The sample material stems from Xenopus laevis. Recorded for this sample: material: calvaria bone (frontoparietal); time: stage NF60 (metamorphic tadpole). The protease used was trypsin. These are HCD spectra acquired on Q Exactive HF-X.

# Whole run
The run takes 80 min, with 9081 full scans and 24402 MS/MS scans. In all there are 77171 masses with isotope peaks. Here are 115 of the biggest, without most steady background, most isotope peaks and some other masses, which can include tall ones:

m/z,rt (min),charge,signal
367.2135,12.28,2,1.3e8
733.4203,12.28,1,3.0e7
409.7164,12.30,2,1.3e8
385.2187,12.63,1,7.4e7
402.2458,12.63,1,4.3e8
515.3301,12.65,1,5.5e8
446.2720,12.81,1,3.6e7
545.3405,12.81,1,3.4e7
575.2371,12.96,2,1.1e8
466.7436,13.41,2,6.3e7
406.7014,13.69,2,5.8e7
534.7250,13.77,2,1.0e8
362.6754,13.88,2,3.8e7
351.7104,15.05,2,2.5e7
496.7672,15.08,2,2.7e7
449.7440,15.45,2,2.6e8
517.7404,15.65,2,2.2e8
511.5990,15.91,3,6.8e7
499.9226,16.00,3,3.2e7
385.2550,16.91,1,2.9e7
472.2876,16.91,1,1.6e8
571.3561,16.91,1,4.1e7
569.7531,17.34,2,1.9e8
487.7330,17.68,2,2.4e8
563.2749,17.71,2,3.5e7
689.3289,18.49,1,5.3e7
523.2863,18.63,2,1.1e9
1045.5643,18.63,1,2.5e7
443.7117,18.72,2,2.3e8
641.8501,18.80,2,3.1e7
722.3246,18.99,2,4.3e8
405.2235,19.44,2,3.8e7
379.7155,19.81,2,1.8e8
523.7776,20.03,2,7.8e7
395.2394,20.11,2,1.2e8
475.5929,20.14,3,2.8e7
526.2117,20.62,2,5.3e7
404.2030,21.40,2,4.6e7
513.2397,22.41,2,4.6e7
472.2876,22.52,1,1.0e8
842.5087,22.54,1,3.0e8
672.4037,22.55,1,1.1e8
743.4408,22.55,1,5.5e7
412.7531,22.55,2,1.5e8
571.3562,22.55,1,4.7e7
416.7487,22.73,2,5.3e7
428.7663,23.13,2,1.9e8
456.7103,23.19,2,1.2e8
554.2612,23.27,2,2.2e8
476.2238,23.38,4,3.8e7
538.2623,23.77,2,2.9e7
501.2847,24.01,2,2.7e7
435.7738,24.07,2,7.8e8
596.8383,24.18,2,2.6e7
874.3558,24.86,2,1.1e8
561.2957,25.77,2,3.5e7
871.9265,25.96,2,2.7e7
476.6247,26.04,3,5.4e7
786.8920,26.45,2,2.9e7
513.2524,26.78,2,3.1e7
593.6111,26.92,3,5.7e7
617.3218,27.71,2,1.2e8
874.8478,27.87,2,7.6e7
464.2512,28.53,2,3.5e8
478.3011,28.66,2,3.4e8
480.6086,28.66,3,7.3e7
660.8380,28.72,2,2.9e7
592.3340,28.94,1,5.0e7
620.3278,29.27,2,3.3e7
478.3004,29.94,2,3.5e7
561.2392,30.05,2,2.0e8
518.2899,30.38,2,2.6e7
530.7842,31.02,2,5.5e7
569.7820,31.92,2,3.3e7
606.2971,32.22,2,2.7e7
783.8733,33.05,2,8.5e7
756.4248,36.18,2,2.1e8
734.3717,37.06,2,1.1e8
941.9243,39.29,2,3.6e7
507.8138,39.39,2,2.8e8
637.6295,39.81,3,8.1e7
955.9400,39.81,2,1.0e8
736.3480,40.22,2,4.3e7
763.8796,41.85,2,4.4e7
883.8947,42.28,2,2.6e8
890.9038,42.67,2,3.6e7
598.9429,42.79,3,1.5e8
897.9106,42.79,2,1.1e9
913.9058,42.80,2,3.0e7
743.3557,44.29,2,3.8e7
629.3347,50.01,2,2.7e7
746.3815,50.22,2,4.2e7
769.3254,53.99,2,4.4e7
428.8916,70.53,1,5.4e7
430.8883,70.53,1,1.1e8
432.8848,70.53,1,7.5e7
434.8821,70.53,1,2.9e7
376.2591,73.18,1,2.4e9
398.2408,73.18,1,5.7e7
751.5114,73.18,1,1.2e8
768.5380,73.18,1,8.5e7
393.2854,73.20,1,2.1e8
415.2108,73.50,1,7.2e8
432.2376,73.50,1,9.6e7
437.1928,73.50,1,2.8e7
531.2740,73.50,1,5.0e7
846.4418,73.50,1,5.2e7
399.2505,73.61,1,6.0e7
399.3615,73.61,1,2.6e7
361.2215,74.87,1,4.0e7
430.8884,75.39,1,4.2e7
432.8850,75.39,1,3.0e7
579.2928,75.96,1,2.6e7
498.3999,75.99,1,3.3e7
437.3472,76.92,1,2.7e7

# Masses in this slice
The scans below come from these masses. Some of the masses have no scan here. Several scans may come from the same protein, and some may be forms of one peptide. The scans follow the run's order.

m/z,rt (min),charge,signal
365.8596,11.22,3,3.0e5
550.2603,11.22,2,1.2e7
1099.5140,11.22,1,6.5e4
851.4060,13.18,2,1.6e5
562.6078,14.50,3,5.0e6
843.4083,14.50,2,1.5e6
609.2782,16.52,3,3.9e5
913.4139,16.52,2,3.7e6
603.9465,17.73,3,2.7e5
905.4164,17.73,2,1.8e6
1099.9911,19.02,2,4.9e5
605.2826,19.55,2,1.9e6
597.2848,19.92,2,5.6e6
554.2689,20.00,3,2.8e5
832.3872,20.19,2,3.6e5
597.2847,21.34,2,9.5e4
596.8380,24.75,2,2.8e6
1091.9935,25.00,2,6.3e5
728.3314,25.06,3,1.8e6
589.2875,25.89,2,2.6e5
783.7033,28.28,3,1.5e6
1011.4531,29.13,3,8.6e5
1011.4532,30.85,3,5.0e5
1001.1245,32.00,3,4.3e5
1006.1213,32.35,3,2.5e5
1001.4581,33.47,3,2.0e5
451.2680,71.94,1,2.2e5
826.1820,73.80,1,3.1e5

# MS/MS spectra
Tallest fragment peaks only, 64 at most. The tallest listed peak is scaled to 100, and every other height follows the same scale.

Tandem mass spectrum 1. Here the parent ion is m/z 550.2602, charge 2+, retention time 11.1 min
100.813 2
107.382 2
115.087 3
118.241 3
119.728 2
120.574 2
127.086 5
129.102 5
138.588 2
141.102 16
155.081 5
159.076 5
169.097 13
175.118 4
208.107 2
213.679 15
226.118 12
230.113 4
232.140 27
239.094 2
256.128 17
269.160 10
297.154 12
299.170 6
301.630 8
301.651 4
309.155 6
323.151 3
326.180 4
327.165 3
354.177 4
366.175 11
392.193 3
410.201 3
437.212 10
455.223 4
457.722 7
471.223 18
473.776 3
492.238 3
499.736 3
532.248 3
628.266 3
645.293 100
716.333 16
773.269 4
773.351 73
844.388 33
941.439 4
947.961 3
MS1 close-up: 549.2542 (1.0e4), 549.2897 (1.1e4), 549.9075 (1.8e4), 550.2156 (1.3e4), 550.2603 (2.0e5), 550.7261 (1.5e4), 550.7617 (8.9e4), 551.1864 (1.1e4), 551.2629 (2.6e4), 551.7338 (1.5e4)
Top hit: TGPAGAP(+15.99)GQDGR (90%)
Annotation: 127.086 [internal-GP-CO], 141.102 [internal-PA-CO], 155.081 [internal-GP], 159.076 [b2], 169.097 [internal-PA], 175.118 [y1], 226.118 [internal-GPA], 232.140 [y2], 256.128 [b3], 297.154 [internal-PAGA], 299.170 [a4], 309.155 [b4-H2O], 323.151 [y6++], 327.165 [b4], 366.175 [b5-H2O], 410.201 [internal-PAGAP(+15.99)], 437.212 [b6-H2O], 455.223 [b6], 471.223 [y10++], 499.736 [y11++], 532.248 [y5], 628.266 [y6-NH3], 645.293 [y6], 716.333 [y7], 773.351 [y8], 844.388 [y9], 941.439 [y10]

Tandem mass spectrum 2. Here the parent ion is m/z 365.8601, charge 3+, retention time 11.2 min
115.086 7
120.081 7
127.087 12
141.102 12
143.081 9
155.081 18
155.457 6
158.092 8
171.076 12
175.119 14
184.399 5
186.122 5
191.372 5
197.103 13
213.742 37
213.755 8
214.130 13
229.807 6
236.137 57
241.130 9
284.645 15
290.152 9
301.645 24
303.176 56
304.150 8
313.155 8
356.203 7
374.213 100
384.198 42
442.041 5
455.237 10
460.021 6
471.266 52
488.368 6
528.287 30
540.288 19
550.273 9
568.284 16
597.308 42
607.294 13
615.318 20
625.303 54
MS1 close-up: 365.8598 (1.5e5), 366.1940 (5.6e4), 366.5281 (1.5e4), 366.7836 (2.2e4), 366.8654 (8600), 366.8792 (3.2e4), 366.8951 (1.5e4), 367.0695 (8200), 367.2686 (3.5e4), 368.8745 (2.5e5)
Top hit: GRP(+15.99)GPSGPAGAR (75%); alternatively something unlisted (25%)
Annotation: 127.087 [internal-GP-CO], 143.081 [internal-P(+15.99)G-CO], 155.081 [internal-GP], 158.092 [y1-NH3], 171.076 [internal-P(+15.99)G], 175.119 [y1], 197.103 [b2-NH3], 214.130 [b2], 236.137 [y5++], 241.130 [b5++], 284.645 [b6++], 303.176 [y3], 304.150 [b7-H2O++], 313.155 [b7++], 356.203 [y4-H2O], 374.213 [y4], 384.198 [b4], 471.266 [y5], 528.287 [y6], 540.288 [a6], 550.273 [b6-H2O], 568.284 [b6], 597.308 [y7-H2O], 607.294 [b7-H2O], 615.318 [y7], 625.303 [b7]

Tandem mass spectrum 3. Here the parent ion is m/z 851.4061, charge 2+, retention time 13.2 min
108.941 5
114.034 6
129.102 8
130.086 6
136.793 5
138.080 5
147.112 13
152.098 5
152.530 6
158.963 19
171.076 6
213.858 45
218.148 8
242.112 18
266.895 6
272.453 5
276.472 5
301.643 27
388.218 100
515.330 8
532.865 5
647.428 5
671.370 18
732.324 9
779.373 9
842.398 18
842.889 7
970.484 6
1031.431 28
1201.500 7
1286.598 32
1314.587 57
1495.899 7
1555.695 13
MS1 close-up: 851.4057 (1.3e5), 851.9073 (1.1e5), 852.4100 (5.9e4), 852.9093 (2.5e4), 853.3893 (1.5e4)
Top hit: GSTGESGRP(+15.99)GEP(+15.99)GLP(+15.99)GAK (40%); alternatively something unlisted (60%)
Annotation: 129.102 [y1-H2O], 130.086 [y1-NH3], 147.112 [y1], 171.076 [internal-P(+15.99)G], 218.148 [y2], 242.112 [internal-P(+15.99)GA], 388.218 [y4], 671.370 [y7], 732.324 [b8], 779.373 [y16++], 842.398 [precursor-H2O++], 842.889 [precursor-NH3++], 970.484 [y10], 1031.431 [b11], 1201.500 [b13], 1286.598 [a14], 1314.587 [b14], 1555.695 [b17]

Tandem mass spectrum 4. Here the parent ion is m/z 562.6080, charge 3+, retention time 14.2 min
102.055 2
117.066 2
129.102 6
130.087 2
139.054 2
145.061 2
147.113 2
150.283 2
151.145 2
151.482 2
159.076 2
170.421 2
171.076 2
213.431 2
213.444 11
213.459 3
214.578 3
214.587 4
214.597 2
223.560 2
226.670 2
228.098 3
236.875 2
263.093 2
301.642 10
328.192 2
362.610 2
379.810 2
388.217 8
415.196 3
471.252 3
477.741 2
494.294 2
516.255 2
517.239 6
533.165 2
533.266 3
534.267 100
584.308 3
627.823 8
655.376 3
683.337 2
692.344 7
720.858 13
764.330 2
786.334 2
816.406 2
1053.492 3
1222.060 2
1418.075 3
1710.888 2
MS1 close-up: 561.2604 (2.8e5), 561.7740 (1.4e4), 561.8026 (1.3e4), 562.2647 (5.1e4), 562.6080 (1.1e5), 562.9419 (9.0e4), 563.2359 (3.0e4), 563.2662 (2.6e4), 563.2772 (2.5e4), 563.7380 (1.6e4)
Top hit: GSTGESGRP(+15.99)GEPGLP(+15.99)GAK (65%); alternatively something unlisted (35%)
Annotation: 102.055 [immonium E], 117.066 [a2], 129.102 [y1-H2O], 130.087 [y1-NH3], 145.061 [b2], 147.113 [y1], 228.098 [b3-H2O], 328.192 [y7++], 388.217 [y4], 477.741 [y10++], 584.308 [y12++], 627.823 [y13++], 655.376 [y7], 683.337 [y14-H2O++], 692.344 [y14++], 720.858 [y15++]

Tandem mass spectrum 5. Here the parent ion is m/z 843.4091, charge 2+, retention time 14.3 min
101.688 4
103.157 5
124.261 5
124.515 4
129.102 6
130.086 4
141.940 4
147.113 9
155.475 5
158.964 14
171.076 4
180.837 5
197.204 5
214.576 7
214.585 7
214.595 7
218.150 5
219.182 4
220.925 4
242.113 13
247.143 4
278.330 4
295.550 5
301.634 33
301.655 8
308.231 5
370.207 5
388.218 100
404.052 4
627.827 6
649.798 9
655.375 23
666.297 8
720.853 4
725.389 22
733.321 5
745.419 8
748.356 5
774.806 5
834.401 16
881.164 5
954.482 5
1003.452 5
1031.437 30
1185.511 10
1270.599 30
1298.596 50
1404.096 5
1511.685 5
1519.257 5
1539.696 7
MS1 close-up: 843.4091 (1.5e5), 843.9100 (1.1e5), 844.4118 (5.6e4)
Top hit: GSTGESGRP(+15.99)GEPGLP(+15.99)GAK (40%); alternatively something unlisted (60%)
Annotation: 129.102 [y1-H2O], 130.086 [y1-NH3], 147.113 [y1], 171.076 [internal-P(+15.99)G], 218.150 [y2], 242.113 [internal-P(+15.99)GA], 370.207 [y4-H2O], 388.218 [y4], 627.827 [y13++], 649.798 [b14++], 655.375 [y7], 720.853 [y15++], 834.401 [precursor-H2O++], 954.482 [y10], 1031.437 [b11], 1185.511 [b13], 1270.599 [a14], 1298.596 [b14], 1539.696 [b17]

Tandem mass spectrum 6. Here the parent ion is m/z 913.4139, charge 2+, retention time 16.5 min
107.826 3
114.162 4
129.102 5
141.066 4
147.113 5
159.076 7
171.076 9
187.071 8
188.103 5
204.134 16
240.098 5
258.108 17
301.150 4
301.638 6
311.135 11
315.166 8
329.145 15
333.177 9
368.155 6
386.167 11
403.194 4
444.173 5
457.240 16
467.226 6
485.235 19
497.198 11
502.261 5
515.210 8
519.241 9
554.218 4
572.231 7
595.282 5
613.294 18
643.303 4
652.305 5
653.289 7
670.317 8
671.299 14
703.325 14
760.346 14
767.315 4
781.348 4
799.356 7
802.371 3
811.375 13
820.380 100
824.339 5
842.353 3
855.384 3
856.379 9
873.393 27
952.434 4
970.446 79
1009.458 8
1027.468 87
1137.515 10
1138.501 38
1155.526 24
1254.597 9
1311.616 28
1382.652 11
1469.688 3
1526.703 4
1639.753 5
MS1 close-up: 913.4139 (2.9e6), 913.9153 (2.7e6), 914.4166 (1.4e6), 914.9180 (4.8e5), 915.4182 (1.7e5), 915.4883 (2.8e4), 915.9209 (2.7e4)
Top hit: GEP(+15.99)GSAGVQGPP(+15.99)GPSGEEGK (90%)
Annotation: 129.102 [y1-H2O], 147.113 [y1], 159.076 [a2], 171.076 [internal-P(+15.99)G], 187.071 [b2], 204.134 [y2], 240.098 [internal-P(+15.99)GS-H2O], 258.108 [internal-P(+15.99)GS], 315.166 [y3-H2O], 329.145 [internal-P(+15.99)GSA], 333.177 [y3], 386.167 [internal-P(+15.99)GSAG], 444.173 [b5], 485.235 [internal-P(+15.99)GSAGV], 497.198 [b6-H2O], 515.210 [b6], 519.241 [y5], 554.218 [b7-H2O], 572.231 [b7], 643.303 [a8], 653.289 [b8-H2O], 671.299 [b8], 703.325 [y7], 760.346 [y8], 781.348 [b9-H2O], 799.356 [b9], 811.375 [y18-H2O++], 820.380 [y18++], 855.384 [y9-H2O], 856.379 [b10], 873.393 [y9], 952.434 [y10-H2O], 970.446 [y10], 1009.458 [y11-H2O], 1027.468 [y11], 1137.515 [y12-H2O], 1138.501 [y12-NH3], 1155.526 [y12], 1254.597 [y13], 1311.616 [y14], 1382.652 [y15], 1469.688 [y16], 1526.703 [y17], 1639.753 [y18]

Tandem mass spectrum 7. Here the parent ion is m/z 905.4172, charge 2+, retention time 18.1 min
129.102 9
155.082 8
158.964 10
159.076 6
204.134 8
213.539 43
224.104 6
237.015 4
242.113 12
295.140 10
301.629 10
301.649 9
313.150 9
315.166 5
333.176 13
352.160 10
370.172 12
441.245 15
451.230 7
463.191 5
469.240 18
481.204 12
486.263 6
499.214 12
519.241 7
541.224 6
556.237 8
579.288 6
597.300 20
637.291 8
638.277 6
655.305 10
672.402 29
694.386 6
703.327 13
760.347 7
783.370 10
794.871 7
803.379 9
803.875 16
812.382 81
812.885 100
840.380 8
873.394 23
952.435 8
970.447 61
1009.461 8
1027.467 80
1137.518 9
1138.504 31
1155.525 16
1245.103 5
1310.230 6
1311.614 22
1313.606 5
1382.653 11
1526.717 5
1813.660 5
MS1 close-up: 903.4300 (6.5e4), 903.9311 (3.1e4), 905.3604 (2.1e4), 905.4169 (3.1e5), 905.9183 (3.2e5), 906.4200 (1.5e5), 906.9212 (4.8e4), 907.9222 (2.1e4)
Compared with scan 6, this peptide measures about 15.99 Da lighter. The peaks in common include that scan's y8, y9, y10, y11, y12, y14, y15 and y17. Shifted by that mass: that scan's b6 to 499.214, b7 to 556.237, b8 to 655.305, b9 to 783.370, b10 to 840.380.
Top hit: GEPGSAGVQGPP(+15.99)GPSGEEGK (90%)
Annotation: 129.102 [y1-H2O], 155.082 [internal-PG], 159.076 [a2], 204.134 [y2], 224.104 [internal-PGS-H2O], 242.113 [internal-PGS], 313.150 [internal-PGSA], 315.166 [y3-H2O], 333.176 [y3], 370.172 [internal-PGSAG], 469.240 [internal-PGSAGV], 481.204 [b6-H2O], 499.214 [b6], 519.241 [y5], 541.224 [internal-P(+15.99)GPSGE], 556.237 [b7], 637.291 [b8-H2O], 655.305 [b8], 703.327 [y7], 760.347 [y8], 783.370 [b9], 803.379 [y18-H2O++], 803.875 [y18-NH3++], 812.382 [y18++], 812.885 [y18++ M+1], 840.380 [b10], 873.394 [y9], 952.435 [y10-H2O], 970.447 [y10], 1009.461 [y11-H2O], 1027.467 [y11], 1137.518 [y12-H2O], 1138.504 [y12-NH3], 1155.525 [y12], 1311.614 [y14], 1382.653 [y15], 1526.717 [y17]

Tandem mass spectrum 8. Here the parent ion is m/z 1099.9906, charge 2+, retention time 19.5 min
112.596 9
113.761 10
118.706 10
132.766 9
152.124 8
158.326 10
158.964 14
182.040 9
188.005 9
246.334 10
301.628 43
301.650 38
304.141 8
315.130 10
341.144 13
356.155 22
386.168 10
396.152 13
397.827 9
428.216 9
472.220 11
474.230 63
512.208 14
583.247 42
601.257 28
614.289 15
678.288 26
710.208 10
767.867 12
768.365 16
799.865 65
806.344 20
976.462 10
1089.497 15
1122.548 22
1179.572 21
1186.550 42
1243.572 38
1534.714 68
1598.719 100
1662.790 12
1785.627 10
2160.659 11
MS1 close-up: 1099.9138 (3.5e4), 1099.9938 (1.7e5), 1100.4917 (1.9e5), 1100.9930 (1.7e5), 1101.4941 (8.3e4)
Top hit: GEAGASGAP(+15.99)GGQGPP(+15.99)GLQGM(+15.99)P(+15.99)GER (35%); alternatively something unlisted (65%)
Annotation: 315.130 [b4], 356.155 [internal-P(+15.99)GGQ], 386.168 [b5], 474.230 [y4], 512.208 [b7-H2O], 583.247 [b8-H2O], 601.257 [b8], 614.289 [y6-CH4SO], 678.288 [y6], 767.867 [y16-CH4SO++], 768.365 [y16-CH4SO++ M+1], 799.865 [y16++], 806.344 [y7], 1089.497 [y10], 1122.548 [y11-CH4SO], 1179.572 [y12-CH4SO], 1186.550 [y11], 1243.572 [y12], 1534.714 [y16-CH4SO], 1598.719 [y16], 1662.790 [y18-CH4SO]

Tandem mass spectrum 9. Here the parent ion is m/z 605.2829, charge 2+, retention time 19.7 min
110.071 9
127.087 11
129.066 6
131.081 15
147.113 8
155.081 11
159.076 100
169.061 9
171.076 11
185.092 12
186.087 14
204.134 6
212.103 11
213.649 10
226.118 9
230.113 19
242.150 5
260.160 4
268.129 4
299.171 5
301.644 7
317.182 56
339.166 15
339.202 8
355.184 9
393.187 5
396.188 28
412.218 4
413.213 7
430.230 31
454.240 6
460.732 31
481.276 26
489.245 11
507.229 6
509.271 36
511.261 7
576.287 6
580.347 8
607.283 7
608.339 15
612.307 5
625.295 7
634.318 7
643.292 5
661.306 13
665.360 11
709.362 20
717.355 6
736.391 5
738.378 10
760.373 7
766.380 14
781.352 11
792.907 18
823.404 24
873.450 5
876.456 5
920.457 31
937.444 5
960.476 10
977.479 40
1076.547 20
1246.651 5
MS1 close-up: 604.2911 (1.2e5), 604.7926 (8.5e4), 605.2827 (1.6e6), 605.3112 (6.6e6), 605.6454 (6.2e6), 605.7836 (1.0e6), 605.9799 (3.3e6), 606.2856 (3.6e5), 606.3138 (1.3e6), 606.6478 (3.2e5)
Top hit: GQSGVM(+15.99)GFP(+15.99)GP(+15.99)K (90%)
Annotation: 147.113 [y1], 169.061 [b2-NH3], 186.087 [b2], 242.150 [y2-H2O], 260.160 [y2], 299.171 [y3-H2O], 317.182 [y3], 412.218 [y4-H2O], 430.230 [y4], 634.318 [y6], 717.355 [y7-CH4SO], 781.352 [y7], 873.450 [y9-CH4SO], 937.444 [y9], 960.476 [y10-CH4SO]

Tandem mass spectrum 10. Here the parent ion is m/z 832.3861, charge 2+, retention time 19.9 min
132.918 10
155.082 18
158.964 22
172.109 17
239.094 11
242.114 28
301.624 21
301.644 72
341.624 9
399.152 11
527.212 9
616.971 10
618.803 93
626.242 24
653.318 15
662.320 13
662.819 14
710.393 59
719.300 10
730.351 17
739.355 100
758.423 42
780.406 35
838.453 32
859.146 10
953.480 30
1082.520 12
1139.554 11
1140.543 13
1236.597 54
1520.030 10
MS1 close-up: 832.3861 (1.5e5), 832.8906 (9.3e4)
Top hit: GEPGSPGEN(+0.98)GAPGQVGPR (90%)
Annotation: 155.082 [internal-PG], 242.114 [internal-PGS], 399.152 [internal-PGEN(+0.98)], 527.212 [internal-PGEN(+0.98)GA], 618.803 [y13++], 653.318 [y14-H2O++], 662.320 [y14++], 662.819 [y14++ M+1], 710.393 [y7], 730.351 [y16-H2O++], 739.355 [y16++], 838.453 [y9], 953.480 [y10], 1082.520 [y11], 1139.554 [y12], 1236.597 [y13]

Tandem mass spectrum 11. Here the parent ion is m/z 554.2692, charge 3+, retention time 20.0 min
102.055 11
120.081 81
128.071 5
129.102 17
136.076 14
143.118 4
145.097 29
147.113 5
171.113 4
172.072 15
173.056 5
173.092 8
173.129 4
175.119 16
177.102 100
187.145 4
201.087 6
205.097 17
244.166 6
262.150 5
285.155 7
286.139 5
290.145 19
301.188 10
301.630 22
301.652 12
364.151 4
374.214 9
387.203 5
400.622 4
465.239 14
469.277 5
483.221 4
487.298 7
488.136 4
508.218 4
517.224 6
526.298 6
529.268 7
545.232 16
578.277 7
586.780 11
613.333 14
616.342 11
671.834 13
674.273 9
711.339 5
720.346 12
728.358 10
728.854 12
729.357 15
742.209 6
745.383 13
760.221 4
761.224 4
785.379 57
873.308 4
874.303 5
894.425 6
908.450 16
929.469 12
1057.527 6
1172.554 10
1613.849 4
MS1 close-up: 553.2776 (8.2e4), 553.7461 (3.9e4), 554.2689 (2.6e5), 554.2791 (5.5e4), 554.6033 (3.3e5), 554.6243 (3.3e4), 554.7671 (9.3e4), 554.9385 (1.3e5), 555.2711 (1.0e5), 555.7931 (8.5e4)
Top hit: none found

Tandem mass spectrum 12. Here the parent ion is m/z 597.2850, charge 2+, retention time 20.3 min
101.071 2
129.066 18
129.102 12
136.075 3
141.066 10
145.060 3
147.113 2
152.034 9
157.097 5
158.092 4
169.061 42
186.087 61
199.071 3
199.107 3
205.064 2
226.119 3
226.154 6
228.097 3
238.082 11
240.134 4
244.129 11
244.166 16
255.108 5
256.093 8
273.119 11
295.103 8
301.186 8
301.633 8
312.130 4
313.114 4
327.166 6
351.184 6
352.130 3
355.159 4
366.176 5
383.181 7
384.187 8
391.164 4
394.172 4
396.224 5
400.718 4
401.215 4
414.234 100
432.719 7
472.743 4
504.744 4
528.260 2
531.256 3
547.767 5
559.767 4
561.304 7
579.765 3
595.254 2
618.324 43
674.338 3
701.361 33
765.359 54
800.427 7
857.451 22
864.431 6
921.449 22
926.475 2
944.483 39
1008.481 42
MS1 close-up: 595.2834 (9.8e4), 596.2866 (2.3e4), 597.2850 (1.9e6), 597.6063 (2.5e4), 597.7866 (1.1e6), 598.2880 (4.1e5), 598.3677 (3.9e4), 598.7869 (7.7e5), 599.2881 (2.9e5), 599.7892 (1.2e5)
Relative to scan 9, the neutral mass is about 16.00 Da lighter. Recurring here: scan 9's b2 and y1. Moved by the same mass: that scan's y2 to 244.166, y3 to 301.186, y4 to 414.234, y6 to 618.324, y7 to 765.359.
Top hit: GQSGVM(+15.99)GFP(+15.99)GPK (90%)
Annotation: 101.071 [immonium Q], 129.102 [y1-H2O], 145.060 [internal-SG], 147.113 [y1], 157.097 [internal-GV], 158.092 [a2], 169.061 [b2-NH3], 186.087 [b2], 205.064 [internal-M(+15.99)G], 226.119 [internal-SGV-H2O], 226.154 [y2-H2O], 244.129 [internal-SGV], 244.166 [y2], 255.108 [b3-H2O], 256.093 [b3-NH3], 273.119 [b3], 301.186 [y3], 312.130 [b4-H2O], 313.114 [b4-NH3], 351.184 [y7-CH4SO++], 352.130 [internal-M(+15.99)GF], 383.181 [y7++], 391.164 [internal-SGVM(+15.99)], 396.224 [y4-H2O], 400.718 [y8-CH4SO++], 414.234 [y4], 432.719 [y8++], 472.743 [y10-CH4SO++], 504.744 [y10++], 559.767 [y11-H2O++], 561.304 [y5], 618.324 [y6], 701.361 [y7-CH4SO], 765.359 [y7], 800.427 [y8-CH4SO], 857.451 [y9-CH4SO], 864.431 [y8], 921.449 [y9], 944.483 [y10-CH4SO], 1008.481 [y10]

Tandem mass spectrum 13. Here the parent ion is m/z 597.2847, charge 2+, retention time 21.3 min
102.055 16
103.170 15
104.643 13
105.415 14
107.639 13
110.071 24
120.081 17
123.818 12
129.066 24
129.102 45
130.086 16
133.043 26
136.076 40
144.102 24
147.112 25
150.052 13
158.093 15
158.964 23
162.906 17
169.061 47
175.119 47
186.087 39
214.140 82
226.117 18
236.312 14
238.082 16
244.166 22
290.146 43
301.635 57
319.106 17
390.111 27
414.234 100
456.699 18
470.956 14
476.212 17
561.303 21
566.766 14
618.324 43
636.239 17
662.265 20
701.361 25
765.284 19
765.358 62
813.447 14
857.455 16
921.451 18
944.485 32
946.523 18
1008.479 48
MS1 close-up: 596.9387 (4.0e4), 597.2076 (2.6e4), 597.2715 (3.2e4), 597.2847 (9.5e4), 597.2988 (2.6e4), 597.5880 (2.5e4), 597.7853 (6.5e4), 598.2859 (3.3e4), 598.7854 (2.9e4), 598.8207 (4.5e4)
Same precursor as scan 12. Shared peaks include scan 12's y1, y2, y4, y5, y6, y7, y9 and y10.
Top hit: GQSGVM(+15.99)GFP(+15.99)GPK (75%); alternatively something unlisted (25%)
Annotation: 120.081 [immonium F], 129.102 [y1-H2O], 130.086 [y1-NH3], 147.112 [y1], 158.093 [a2], 169.061 [b2-NH3], 186.087 [b2], 244.166 [y2], 414.234 [y4], 561.303 [y5], 618.324 [y6], 701.361 [y7-CH4SO], 765.358 [y7], 857.455 [y9-CH4SO], 921.451 [y9], 944.485 [y10-CH4SO], 1008.479 [y10]

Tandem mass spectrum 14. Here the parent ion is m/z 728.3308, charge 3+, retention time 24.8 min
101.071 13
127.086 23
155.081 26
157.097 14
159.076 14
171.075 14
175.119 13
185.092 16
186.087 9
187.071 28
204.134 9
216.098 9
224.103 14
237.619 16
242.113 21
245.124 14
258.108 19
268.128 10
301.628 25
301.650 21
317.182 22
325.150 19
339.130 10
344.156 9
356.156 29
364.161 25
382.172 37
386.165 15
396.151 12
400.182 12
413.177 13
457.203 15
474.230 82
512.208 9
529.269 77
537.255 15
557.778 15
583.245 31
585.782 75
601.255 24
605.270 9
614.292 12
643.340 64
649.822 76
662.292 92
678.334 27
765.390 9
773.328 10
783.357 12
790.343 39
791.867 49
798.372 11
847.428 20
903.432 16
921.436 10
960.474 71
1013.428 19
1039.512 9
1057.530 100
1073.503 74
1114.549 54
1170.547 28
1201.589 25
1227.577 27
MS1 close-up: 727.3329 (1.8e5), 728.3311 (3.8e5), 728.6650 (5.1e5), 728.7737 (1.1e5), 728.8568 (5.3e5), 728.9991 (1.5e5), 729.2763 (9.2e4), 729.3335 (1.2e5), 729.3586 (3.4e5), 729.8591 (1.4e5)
Top hit: GEAGASGAP(+15.99)GGQGPP(+15.99)GLQGMP(+15.99)GER (75%); alternatively something unlisted (25%)
Annotation: 101.071 [immonium Q], 127.086 [internal-GP-CO], 155.081 [internal-GP], 157.097 [internal-AP(+15.99)-CO], 159.076 [a2], 171.075 [internal-P(+15.99)G], 175.119 [y1], 185.092 [internal-AP(+15.99)], 186.087 [internal-GQ], 187.071 [b2], 216.098 [internal-GAS], 237.619 [y4++], 242.113 [internal-GAP(+15.99)], 258.108 [b3], 268.128 [internal-GPP(+15.99)], 325.150 [internal-GPP(+15.99)G], 344.156 [y3-NH3], 356.156 [internal-P(+15.99)GGQ], 386.165 [b5], 413.177 [internal-P(+15.99)GGQG], 457.203 [y4-NH3], 474.230 [y4], 512.208 [b7-H2O], 537.255 [y10++], 583.245 [b8-H2O], 585.782 [y11++], 601.255 [b8], 605.270 [y5], 614.292 [y12++], 662.292 [y6], 773.328 [y7-NH3], 783.357 [y16-NH3++], 790.343 [y7], 791.867 [y16++], 903.432 [y8], 1013.428 [b13], 1073.503 [y10], 1170.547 [y11], 1227.577 [y12]

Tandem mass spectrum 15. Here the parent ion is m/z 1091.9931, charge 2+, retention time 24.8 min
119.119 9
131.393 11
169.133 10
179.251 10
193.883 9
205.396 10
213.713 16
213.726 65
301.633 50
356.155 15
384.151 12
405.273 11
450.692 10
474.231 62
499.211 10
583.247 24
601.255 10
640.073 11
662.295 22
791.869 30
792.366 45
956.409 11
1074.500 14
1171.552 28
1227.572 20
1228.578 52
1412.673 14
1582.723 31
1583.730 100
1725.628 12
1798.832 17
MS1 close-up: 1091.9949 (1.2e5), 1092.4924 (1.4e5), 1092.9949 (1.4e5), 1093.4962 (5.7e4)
Top hit: GEAGASGAP(+15.99)GGQGPP(+15.99)GLQGMP(+15.99)GER (35%); alternatively something unlisted (65%)
Annotation: 356.155 [internal-P(+15.99)GGQ], 474.231 [y4], 583.247 [b8-H2O], 601.255 [b8], 662.295 [y6], 791.869 [y16++], 792.366 [y16++ M+1], 956.409 [b12], 1227.572 [y12], 1412.673 [y14], 1582.723 [y16]

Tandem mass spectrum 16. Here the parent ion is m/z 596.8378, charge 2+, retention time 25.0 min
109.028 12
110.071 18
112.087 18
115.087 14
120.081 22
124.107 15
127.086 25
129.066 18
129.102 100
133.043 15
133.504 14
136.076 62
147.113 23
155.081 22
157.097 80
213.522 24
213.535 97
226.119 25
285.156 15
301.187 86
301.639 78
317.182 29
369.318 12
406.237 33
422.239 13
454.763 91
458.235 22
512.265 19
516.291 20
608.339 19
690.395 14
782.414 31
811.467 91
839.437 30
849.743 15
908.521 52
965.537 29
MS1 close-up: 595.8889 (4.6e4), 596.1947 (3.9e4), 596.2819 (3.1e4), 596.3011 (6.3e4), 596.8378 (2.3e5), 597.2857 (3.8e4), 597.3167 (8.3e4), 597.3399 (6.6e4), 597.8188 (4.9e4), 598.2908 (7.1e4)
Top hit: GVAGPP(+15.99)GAVGLPGK (30%); alternatively something unlisted (70%)
Annotation: 127.086 [internal-GP-CO], 129.066 [internal-AG], 129.102 [a2], 147.113 [y1], 155.081 [internal-GP], 157.097 [b2], 226.119 [internal-AGP], 285.156 [b4], 301.187 [y3], 406.237 [y9++], 454.763 [y10++], 811.467 [y9], 908.521 [y10], 965.537 [y11]

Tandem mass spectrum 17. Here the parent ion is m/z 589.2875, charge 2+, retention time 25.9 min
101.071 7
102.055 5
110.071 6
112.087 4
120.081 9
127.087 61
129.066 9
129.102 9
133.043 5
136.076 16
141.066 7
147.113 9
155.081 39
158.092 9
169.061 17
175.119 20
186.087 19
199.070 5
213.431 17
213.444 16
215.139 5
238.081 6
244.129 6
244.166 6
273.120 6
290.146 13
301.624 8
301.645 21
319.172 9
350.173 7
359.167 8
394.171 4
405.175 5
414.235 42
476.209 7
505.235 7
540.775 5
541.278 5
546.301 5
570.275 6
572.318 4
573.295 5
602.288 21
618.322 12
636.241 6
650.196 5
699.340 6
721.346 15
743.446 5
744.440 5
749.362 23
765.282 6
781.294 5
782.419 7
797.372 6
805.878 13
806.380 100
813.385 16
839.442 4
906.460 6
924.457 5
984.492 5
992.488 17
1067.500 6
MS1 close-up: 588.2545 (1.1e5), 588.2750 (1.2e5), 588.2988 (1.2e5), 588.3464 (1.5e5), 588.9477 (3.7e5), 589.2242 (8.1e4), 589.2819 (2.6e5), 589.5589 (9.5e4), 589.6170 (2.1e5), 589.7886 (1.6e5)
Against scan 12, the neutral mass is about 15.99 Da lighter. Recurring here: that scan's b2, b3, y1, y2, y4 and y6. Moved by the same mass: that scan's y7 to 749.362, y10 to 992.488.
Top hit: GQSGVMGFP(+15.99)GPK (70%); alternatively something unlisted (30%)
Annotation: 101.071 [immonium Q], 120.081 [immonium F], 129.102 [y1-H2O], 147.113 [y1], 158.092 [a2], 169.061 [b2-NH3], 186.087 [b2], 244.129 [internal-SGV], 244.166 [y2], 273.120 [b3], 414.235 [y4], 618.322 [y6], 749.362 [y7], 992.488 [y10]

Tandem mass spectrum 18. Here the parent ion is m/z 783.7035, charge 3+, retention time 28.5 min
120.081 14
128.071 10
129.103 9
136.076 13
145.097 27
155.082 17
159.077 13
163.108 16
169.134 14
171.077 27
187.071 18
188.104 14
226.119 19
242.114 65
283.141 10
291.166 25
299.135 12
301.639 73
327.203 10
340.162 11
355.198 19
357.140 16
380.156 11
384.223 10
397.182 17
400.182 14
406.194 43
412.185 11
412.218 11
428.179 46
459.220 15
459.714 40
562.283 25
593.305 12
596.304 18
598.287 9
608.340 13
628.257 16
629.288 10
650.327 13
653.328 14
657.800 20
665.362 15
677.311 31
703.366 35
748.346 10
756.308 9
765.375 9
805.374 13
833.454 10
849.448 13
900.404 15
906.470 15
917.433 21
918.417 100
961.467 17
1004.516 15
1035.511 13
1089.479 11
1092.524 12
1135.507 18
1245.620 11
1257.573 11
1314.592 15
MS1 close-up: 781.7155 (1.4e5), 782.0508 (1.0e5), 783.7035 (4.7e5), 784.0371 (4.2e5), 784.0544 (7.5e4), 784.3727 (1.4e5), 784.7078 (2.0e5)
Top hit: no peptide assigned

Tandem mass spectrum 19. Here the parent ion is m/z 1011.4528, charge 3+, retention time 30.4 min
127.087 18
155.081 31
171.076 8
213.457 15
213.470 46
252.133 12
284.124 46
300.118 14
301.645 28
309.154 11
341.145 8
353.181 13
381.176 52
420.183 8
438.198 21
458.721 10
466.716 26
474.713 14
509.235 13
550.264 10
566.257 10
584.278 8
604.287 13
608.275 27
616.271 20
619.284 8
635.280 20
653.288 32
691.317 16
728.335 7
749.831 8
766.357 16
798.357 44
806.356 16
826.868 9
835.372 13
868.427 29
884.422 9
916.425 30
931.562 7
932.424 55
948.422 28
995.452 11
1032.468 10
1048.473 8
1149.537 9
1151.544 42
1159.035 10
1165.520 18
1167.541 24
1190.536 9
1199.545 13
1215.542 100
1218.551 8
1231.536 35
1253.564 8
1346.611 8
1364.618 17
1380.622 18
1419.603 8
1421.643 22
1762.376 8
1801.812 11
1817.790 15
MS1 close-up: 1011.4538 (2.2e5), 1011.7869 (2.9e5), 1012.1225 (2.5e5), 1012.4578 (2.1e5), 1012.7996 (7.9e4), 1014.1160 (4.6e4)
Top hit: GPPGP(+15.99)SGSPGPQGFQGPPGEP(+15.99)GEPGSSGAM(+15.99)GPR (20%); alternatively GPPGP(+15.99)SGSPGPQGFQGPP(+15.99)GEPGEPGSSGAM(+15.99)GPR (5%); alternatively something unlisted (75%)
Annotation (top candidate): 127.087 [a2], 155.081 [b2], 252.133 [b3], 284.124 [internal-PGE], 300.118 [internal-GEP(+15.99)], 309.154 [b4], 341.145 [internal-GEPG], 381.176 [internal-PPGE], 466.716 [y10++], 509.235 [b6], 566.257 [b7], 584.278 [internal-PGPQGF], 604.287 [y6], 616.271 [y13++], 635.280 [b8-H2O], 653.288 [b8], 691.317 [y7], 806.356 [y17++], 835.372 [y9], 868.427 [y10-CH4SO], 932.424 [y10], 1032.468 [b12], 1167.541 [y13-CH4SO], 1190.536 [y25++], 1218.551 [b14-H2O], 1231.536 [y13], 1253.564 [y27-H2O++], 1346.611 [b15-H2O], 1364.618 [b15], 1421.643 [b16], 1801.812 [b20]

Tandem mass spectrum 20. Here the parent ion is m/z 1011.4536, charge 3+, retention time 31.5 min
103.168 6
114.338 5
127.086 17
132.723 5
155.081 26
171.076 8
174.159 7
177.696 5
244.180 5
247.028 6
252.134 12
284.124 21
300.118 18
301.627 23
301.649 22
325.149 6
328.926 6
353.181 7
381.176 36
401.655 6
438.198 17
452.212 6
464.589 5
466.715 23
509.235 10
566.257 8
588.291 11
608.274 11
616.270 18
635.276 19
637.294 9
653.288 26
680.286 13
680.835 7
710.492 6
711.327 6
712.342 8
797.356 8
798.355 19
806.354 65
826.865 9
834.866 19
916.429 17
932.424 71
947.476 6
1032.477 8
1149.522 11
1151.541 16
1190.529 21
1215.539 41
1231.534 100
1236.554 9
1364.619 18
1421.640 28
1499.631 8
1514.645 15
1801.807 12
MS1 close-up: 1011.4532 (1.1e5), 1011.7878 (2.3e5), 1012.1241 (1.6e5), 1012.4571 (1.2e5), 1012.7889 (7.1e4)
Top hit: GPP(+15.99)GPSGSPGPQGFQGPPGEP(+15.99)GEP(+15.99)GSSGAMGPR (35%); alternatively something unlisted (65%)
Annotation: 127.086 [a2], 155.081 [b2], 171.076 [internal-P(+15.99)G], 252.134 [internal-PGP], 284.124 [internal-PGE], 300.118 [internal-GEP(+15.99)], 325.149 [b4], 381.176 [internal-PPGE], 452.212 [internal-PP(+15.99)GPS], 466.715 [y10++], 509.235 [b6], 566.257 [b7], 588.291 [y6], 616.270 [y13++], 635.276 [b8-H2O], 653.288 [b8], 797.356 [y17-H2O++], 806.354 [y17++], 834.866 [y18++], 932.424 [y10], 1032.477 [b12], 1190.529 [y25++], 1231.534 [y13], 1236.554 [b14], 1364.619 [b15], 1421.640 [b16], 1514.645 [y16], 1801.807 [b20]

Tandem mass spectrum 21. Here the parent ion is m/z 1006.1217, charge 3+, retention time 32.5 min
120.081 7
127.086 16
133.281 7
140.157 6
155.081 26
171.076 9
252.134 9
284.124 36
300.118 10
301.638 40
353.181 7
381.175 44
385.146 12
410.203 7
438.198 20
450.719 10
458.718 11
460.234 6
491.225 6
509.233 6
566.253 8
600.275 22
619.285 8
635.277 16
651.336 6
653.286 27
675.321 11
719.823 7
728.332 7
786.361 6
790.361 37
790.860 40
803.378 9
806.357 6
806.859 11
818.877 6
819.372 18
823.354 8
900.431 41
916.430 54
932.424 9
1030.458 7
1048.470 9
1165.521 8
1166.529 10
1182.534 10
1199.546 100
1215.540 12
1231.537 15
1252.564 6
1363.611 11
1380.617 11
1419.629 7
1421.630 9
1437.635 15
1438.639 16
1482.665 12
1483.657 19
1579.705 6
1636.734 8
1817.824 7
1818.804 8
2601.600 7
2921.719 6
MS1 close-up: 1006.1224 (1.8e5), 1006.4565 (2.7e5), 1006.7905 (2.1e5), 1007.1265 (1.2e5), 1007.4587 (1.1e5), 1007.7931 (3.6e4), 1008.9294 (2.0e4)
Top hit: GPP(+15.99)GPSGSP(+15.99)GPQGFQGPPGEPGEPGSSGAMGPR (55%); alternatively GPPGP(+15.99)SGSP(+15.99)GPQGFQGPPGEPGEPGSSGAMGPR (15%); alternatively something unlisted (30%)
Annotation (top candidate): 120.081 [immonium F], 127.086 [a2], 155.081 [b2], 171.076 [internal-P(+15.99)G], 252.134 [internal-GPP], 284.124 [internal-PGE], 381.175 [internal-PPGE], 438.198 [internal-PGEPG], 458.718 [y10++], 460.234 [y4], 491.225 [b6-H2O], 509.233 [b6], 566.253 [b7], 600.275 [y13++], 635.277 [b8-H2O], 653.286 [b8], 675.321 [y7], 790.361 [y17++], 790.860 [y17++ M+1], 818.877 [y18++], 819.372 [y9], 823.354 [b10], 916.430 [y10], 1030.458 [b12-H2O], 1048.470 [b12], 1182.534 [y25++], 1199.546 [y13], 1252.564 [b14], 1380.617 [b15], 1419.629 [b16-H2O], 1437.635 [b16], 1438.639 [b16 M+1], 1482.665 [y16], 1483.657 [y16 M+1], 1579.705 [y17], 1636.734 [y18], 1817.824 [b20]

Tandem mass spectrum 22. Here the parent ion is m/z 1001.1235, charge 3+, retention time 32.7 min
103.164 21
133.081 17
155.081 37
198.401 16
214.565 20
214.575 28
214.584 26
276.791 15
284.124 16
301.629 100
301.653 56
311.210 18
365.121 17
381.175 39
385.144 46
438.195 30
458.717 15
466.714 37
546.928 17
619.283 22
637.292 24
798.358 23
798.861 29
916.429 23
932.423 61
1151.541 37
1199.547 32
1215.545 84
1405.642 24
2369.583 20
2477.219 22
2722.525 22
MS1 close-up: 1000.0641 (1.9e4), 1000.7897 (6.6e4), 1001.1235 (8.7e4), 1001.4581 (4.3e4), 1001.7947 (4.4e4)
Top hit: GPPGPSGSPGPQGFQGPPGEPGEP(+15.99)GSSGAMGPR at M+1 (40%); alternatively GPPGPSGSPGPQGFQGPPGEPGEPGSSGAM(+15.99)GPR at M+1 (15%); alternatively something unlisted (45%)
Annotation (top candidate): 155.081 [b2], 284.124 [internal-PGE], 381.175 [internal-PPGE], 438.195 [internal-PGEPG], 466.714 [y10++], 619.283 [b8-H2O], 637.292 [b8], 798.358 [y17++], 798.861 [y17++ M+1], 932.423 [y10], 1215.545 [y13], 1405.642 [b16]

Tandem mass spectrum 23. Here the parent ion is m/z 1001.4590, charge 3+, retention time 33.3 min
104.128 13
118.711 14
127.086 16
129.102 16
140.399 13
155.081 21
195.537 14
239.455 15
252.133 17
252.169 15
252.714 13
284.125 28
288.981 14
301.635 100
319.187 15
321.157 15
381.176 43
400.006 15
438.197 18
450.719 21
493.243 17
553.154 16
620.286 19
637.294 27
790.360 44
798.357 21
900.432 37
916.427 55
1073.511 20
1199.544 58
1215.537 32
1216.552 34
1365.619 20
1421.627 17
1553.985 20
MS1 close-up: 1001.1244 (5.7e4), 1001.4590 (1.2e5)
Top hit: GPPGPSGSP(+15.99)GPQGFQGPPGEPGEPGSSGAMGPR at M+2 (40%); alternatively GPPGPSGSPGPQGFQGPP(+15.99)GEPGEPGSSGAMGPR at M+2 (15%); alternatively something unlisted (45%)
Annotation (top candidate): 127.086 [a2], 155.081 [b2], 252.133 [b3], 284.125 [internal-PGE], 381.176 [internal-PPGE], 438.197 [internal-PGEPG], 493.243 [b6], 637.294 [b8], 790.360 [y17++], 916.427 [y10], 1199.544 [y13], 1421.627 [b16]

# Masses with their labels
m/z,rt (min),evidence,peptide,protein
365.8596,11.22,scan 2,GRP(+15.99)GPSGPAGAR (uncertain),"col1a1.L, if the peptide is right"
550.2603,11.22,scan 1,TGPAGAP(+15.99)GQDGR,col1a1.L
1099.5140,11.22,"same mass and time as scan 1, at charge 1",TGPAGAP(+15.99)GQDGR,col1a1.L
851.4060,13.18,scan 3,GSTGESGRP(+15.99)GEP(+15.99)GLP(+15.99)GAK (only a guess),"col1a1.L, if the peptide is right"
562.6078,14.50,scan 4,GSTGESGRP(+15.99)GEPGLP(+15.99)GAK (uncertain),"col1a1.L, if the peptide is right"
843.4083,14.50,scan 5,GSTGESGRP(+15.99)GEPGLP(+15.99)GAK (only a guess),"col1a1.L, if the peptide is right"
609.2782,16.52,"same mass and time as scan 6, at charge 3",GEP(+15.99)GSAGVQGPP(+15.99)GPSGEEGK,col1a1.L
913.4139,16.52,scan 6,GEP(+15.99)GSAGVQGPP(+15.99)GPSGEEGK,col1a1.L
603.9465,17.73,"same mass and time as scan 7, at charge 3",GEPGSAGVQGPP(+15.99)GPSGEEGK,col1a1.L
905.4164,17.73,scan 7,GEPGSAGVQGPP(+15.99)GPSGEEGK,col1a1.L
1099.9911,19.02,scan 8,GEAGASGAP(+15.99)GGQGPP(+15.99)GLQGM(+15.99)P(+15.99)GER (only a guess),"col1a1.L, if the peptide is right"
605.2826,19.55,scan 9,GQSGVM(+15.99)GFP(+15.99)GP(+15.99)K,col1a1.L
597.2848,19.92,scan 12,GQSGVM(+15.99)GFP(+15.99)GPK,col1a1.L
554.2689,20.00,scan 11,no label,-
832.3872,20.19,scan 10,GEPGSPGEN(+0.98)GAPGQVGPR,col1a1.L
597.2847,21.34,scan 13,GQSGVM(+15.99)GFP(+15.99)GPK (uncertain),"col1a1.L, if the peptide is right"
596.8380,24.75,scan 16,GVAGPP(+15.99)GAVGLPGK (only a guess),"col1a1.L, if the peptide is right"
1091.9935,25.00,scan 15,GEAGASGAP(+15.99)GGQGPP(+15.99)GLQGMP(+15.99)GER (only a guess),"col1a1.L, if the peptide is right"
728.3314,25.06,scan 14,GEAGASGAP(+15.99)GGQGPP(+15.99)GLQGMP(+15.99)GER (uncertain),"col1a1.L, if the peptide is right"
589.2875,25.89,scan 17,GQSGVMGFP(+15.99)GPK (uncertain),"col1a1.L, if the peptide is right"
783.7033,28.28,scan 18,no label,-
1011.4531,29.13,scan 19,GPPGP(+15.99)SGSPGPQGFQGPPGEP(+15.99)GEPGSSGAM(+15.99)GPR (only a guess),"col1a1.L, if the peptide is right"
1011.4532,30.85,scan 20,GPP(+15.99)GPSGSPGPQGFQGPPGEP(+15.99)GEP(+15.99)GSSGAMGPR (only a guess),"col1a1.L, if the peptide is right"
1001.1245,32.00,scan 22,GPPGPSGSPGPQGFQGPPGEPGEP(+15.99)GSSGAMGPR at M+1 (only a guess),"col1a1.L, if the peptide is right"
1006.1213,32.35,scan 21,GPP(+15.99)GPSGSP(+15.99)GPQGFQGPPGEPGEPGSSGAMGPR (uncertain),"col1a1.L, if the peptide is right"
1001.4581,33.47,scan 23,GPPGPSGSP(+15.99)GPQGFQGPPGEPGEPGSSGAMGPR at M+2 (only a guess),"col1a1.L, if the peptide is right"
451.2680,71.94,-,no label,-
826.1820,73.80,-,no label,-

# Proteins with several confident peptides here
- Scans 1, 6, 7, 9, 10 and 12: 4 peptides of Collagen alpha-1(II) chain (col1a1.L, A0A1L8ESC0). These scans cover residues 273-290, 435-454, 539-550 and 561-572 of its 1449 residues. Scans 2, 3, 4, 5, 8, 13, 14, 15, 16, 17, 19, 20, 21, 22 and 23 may belong here too.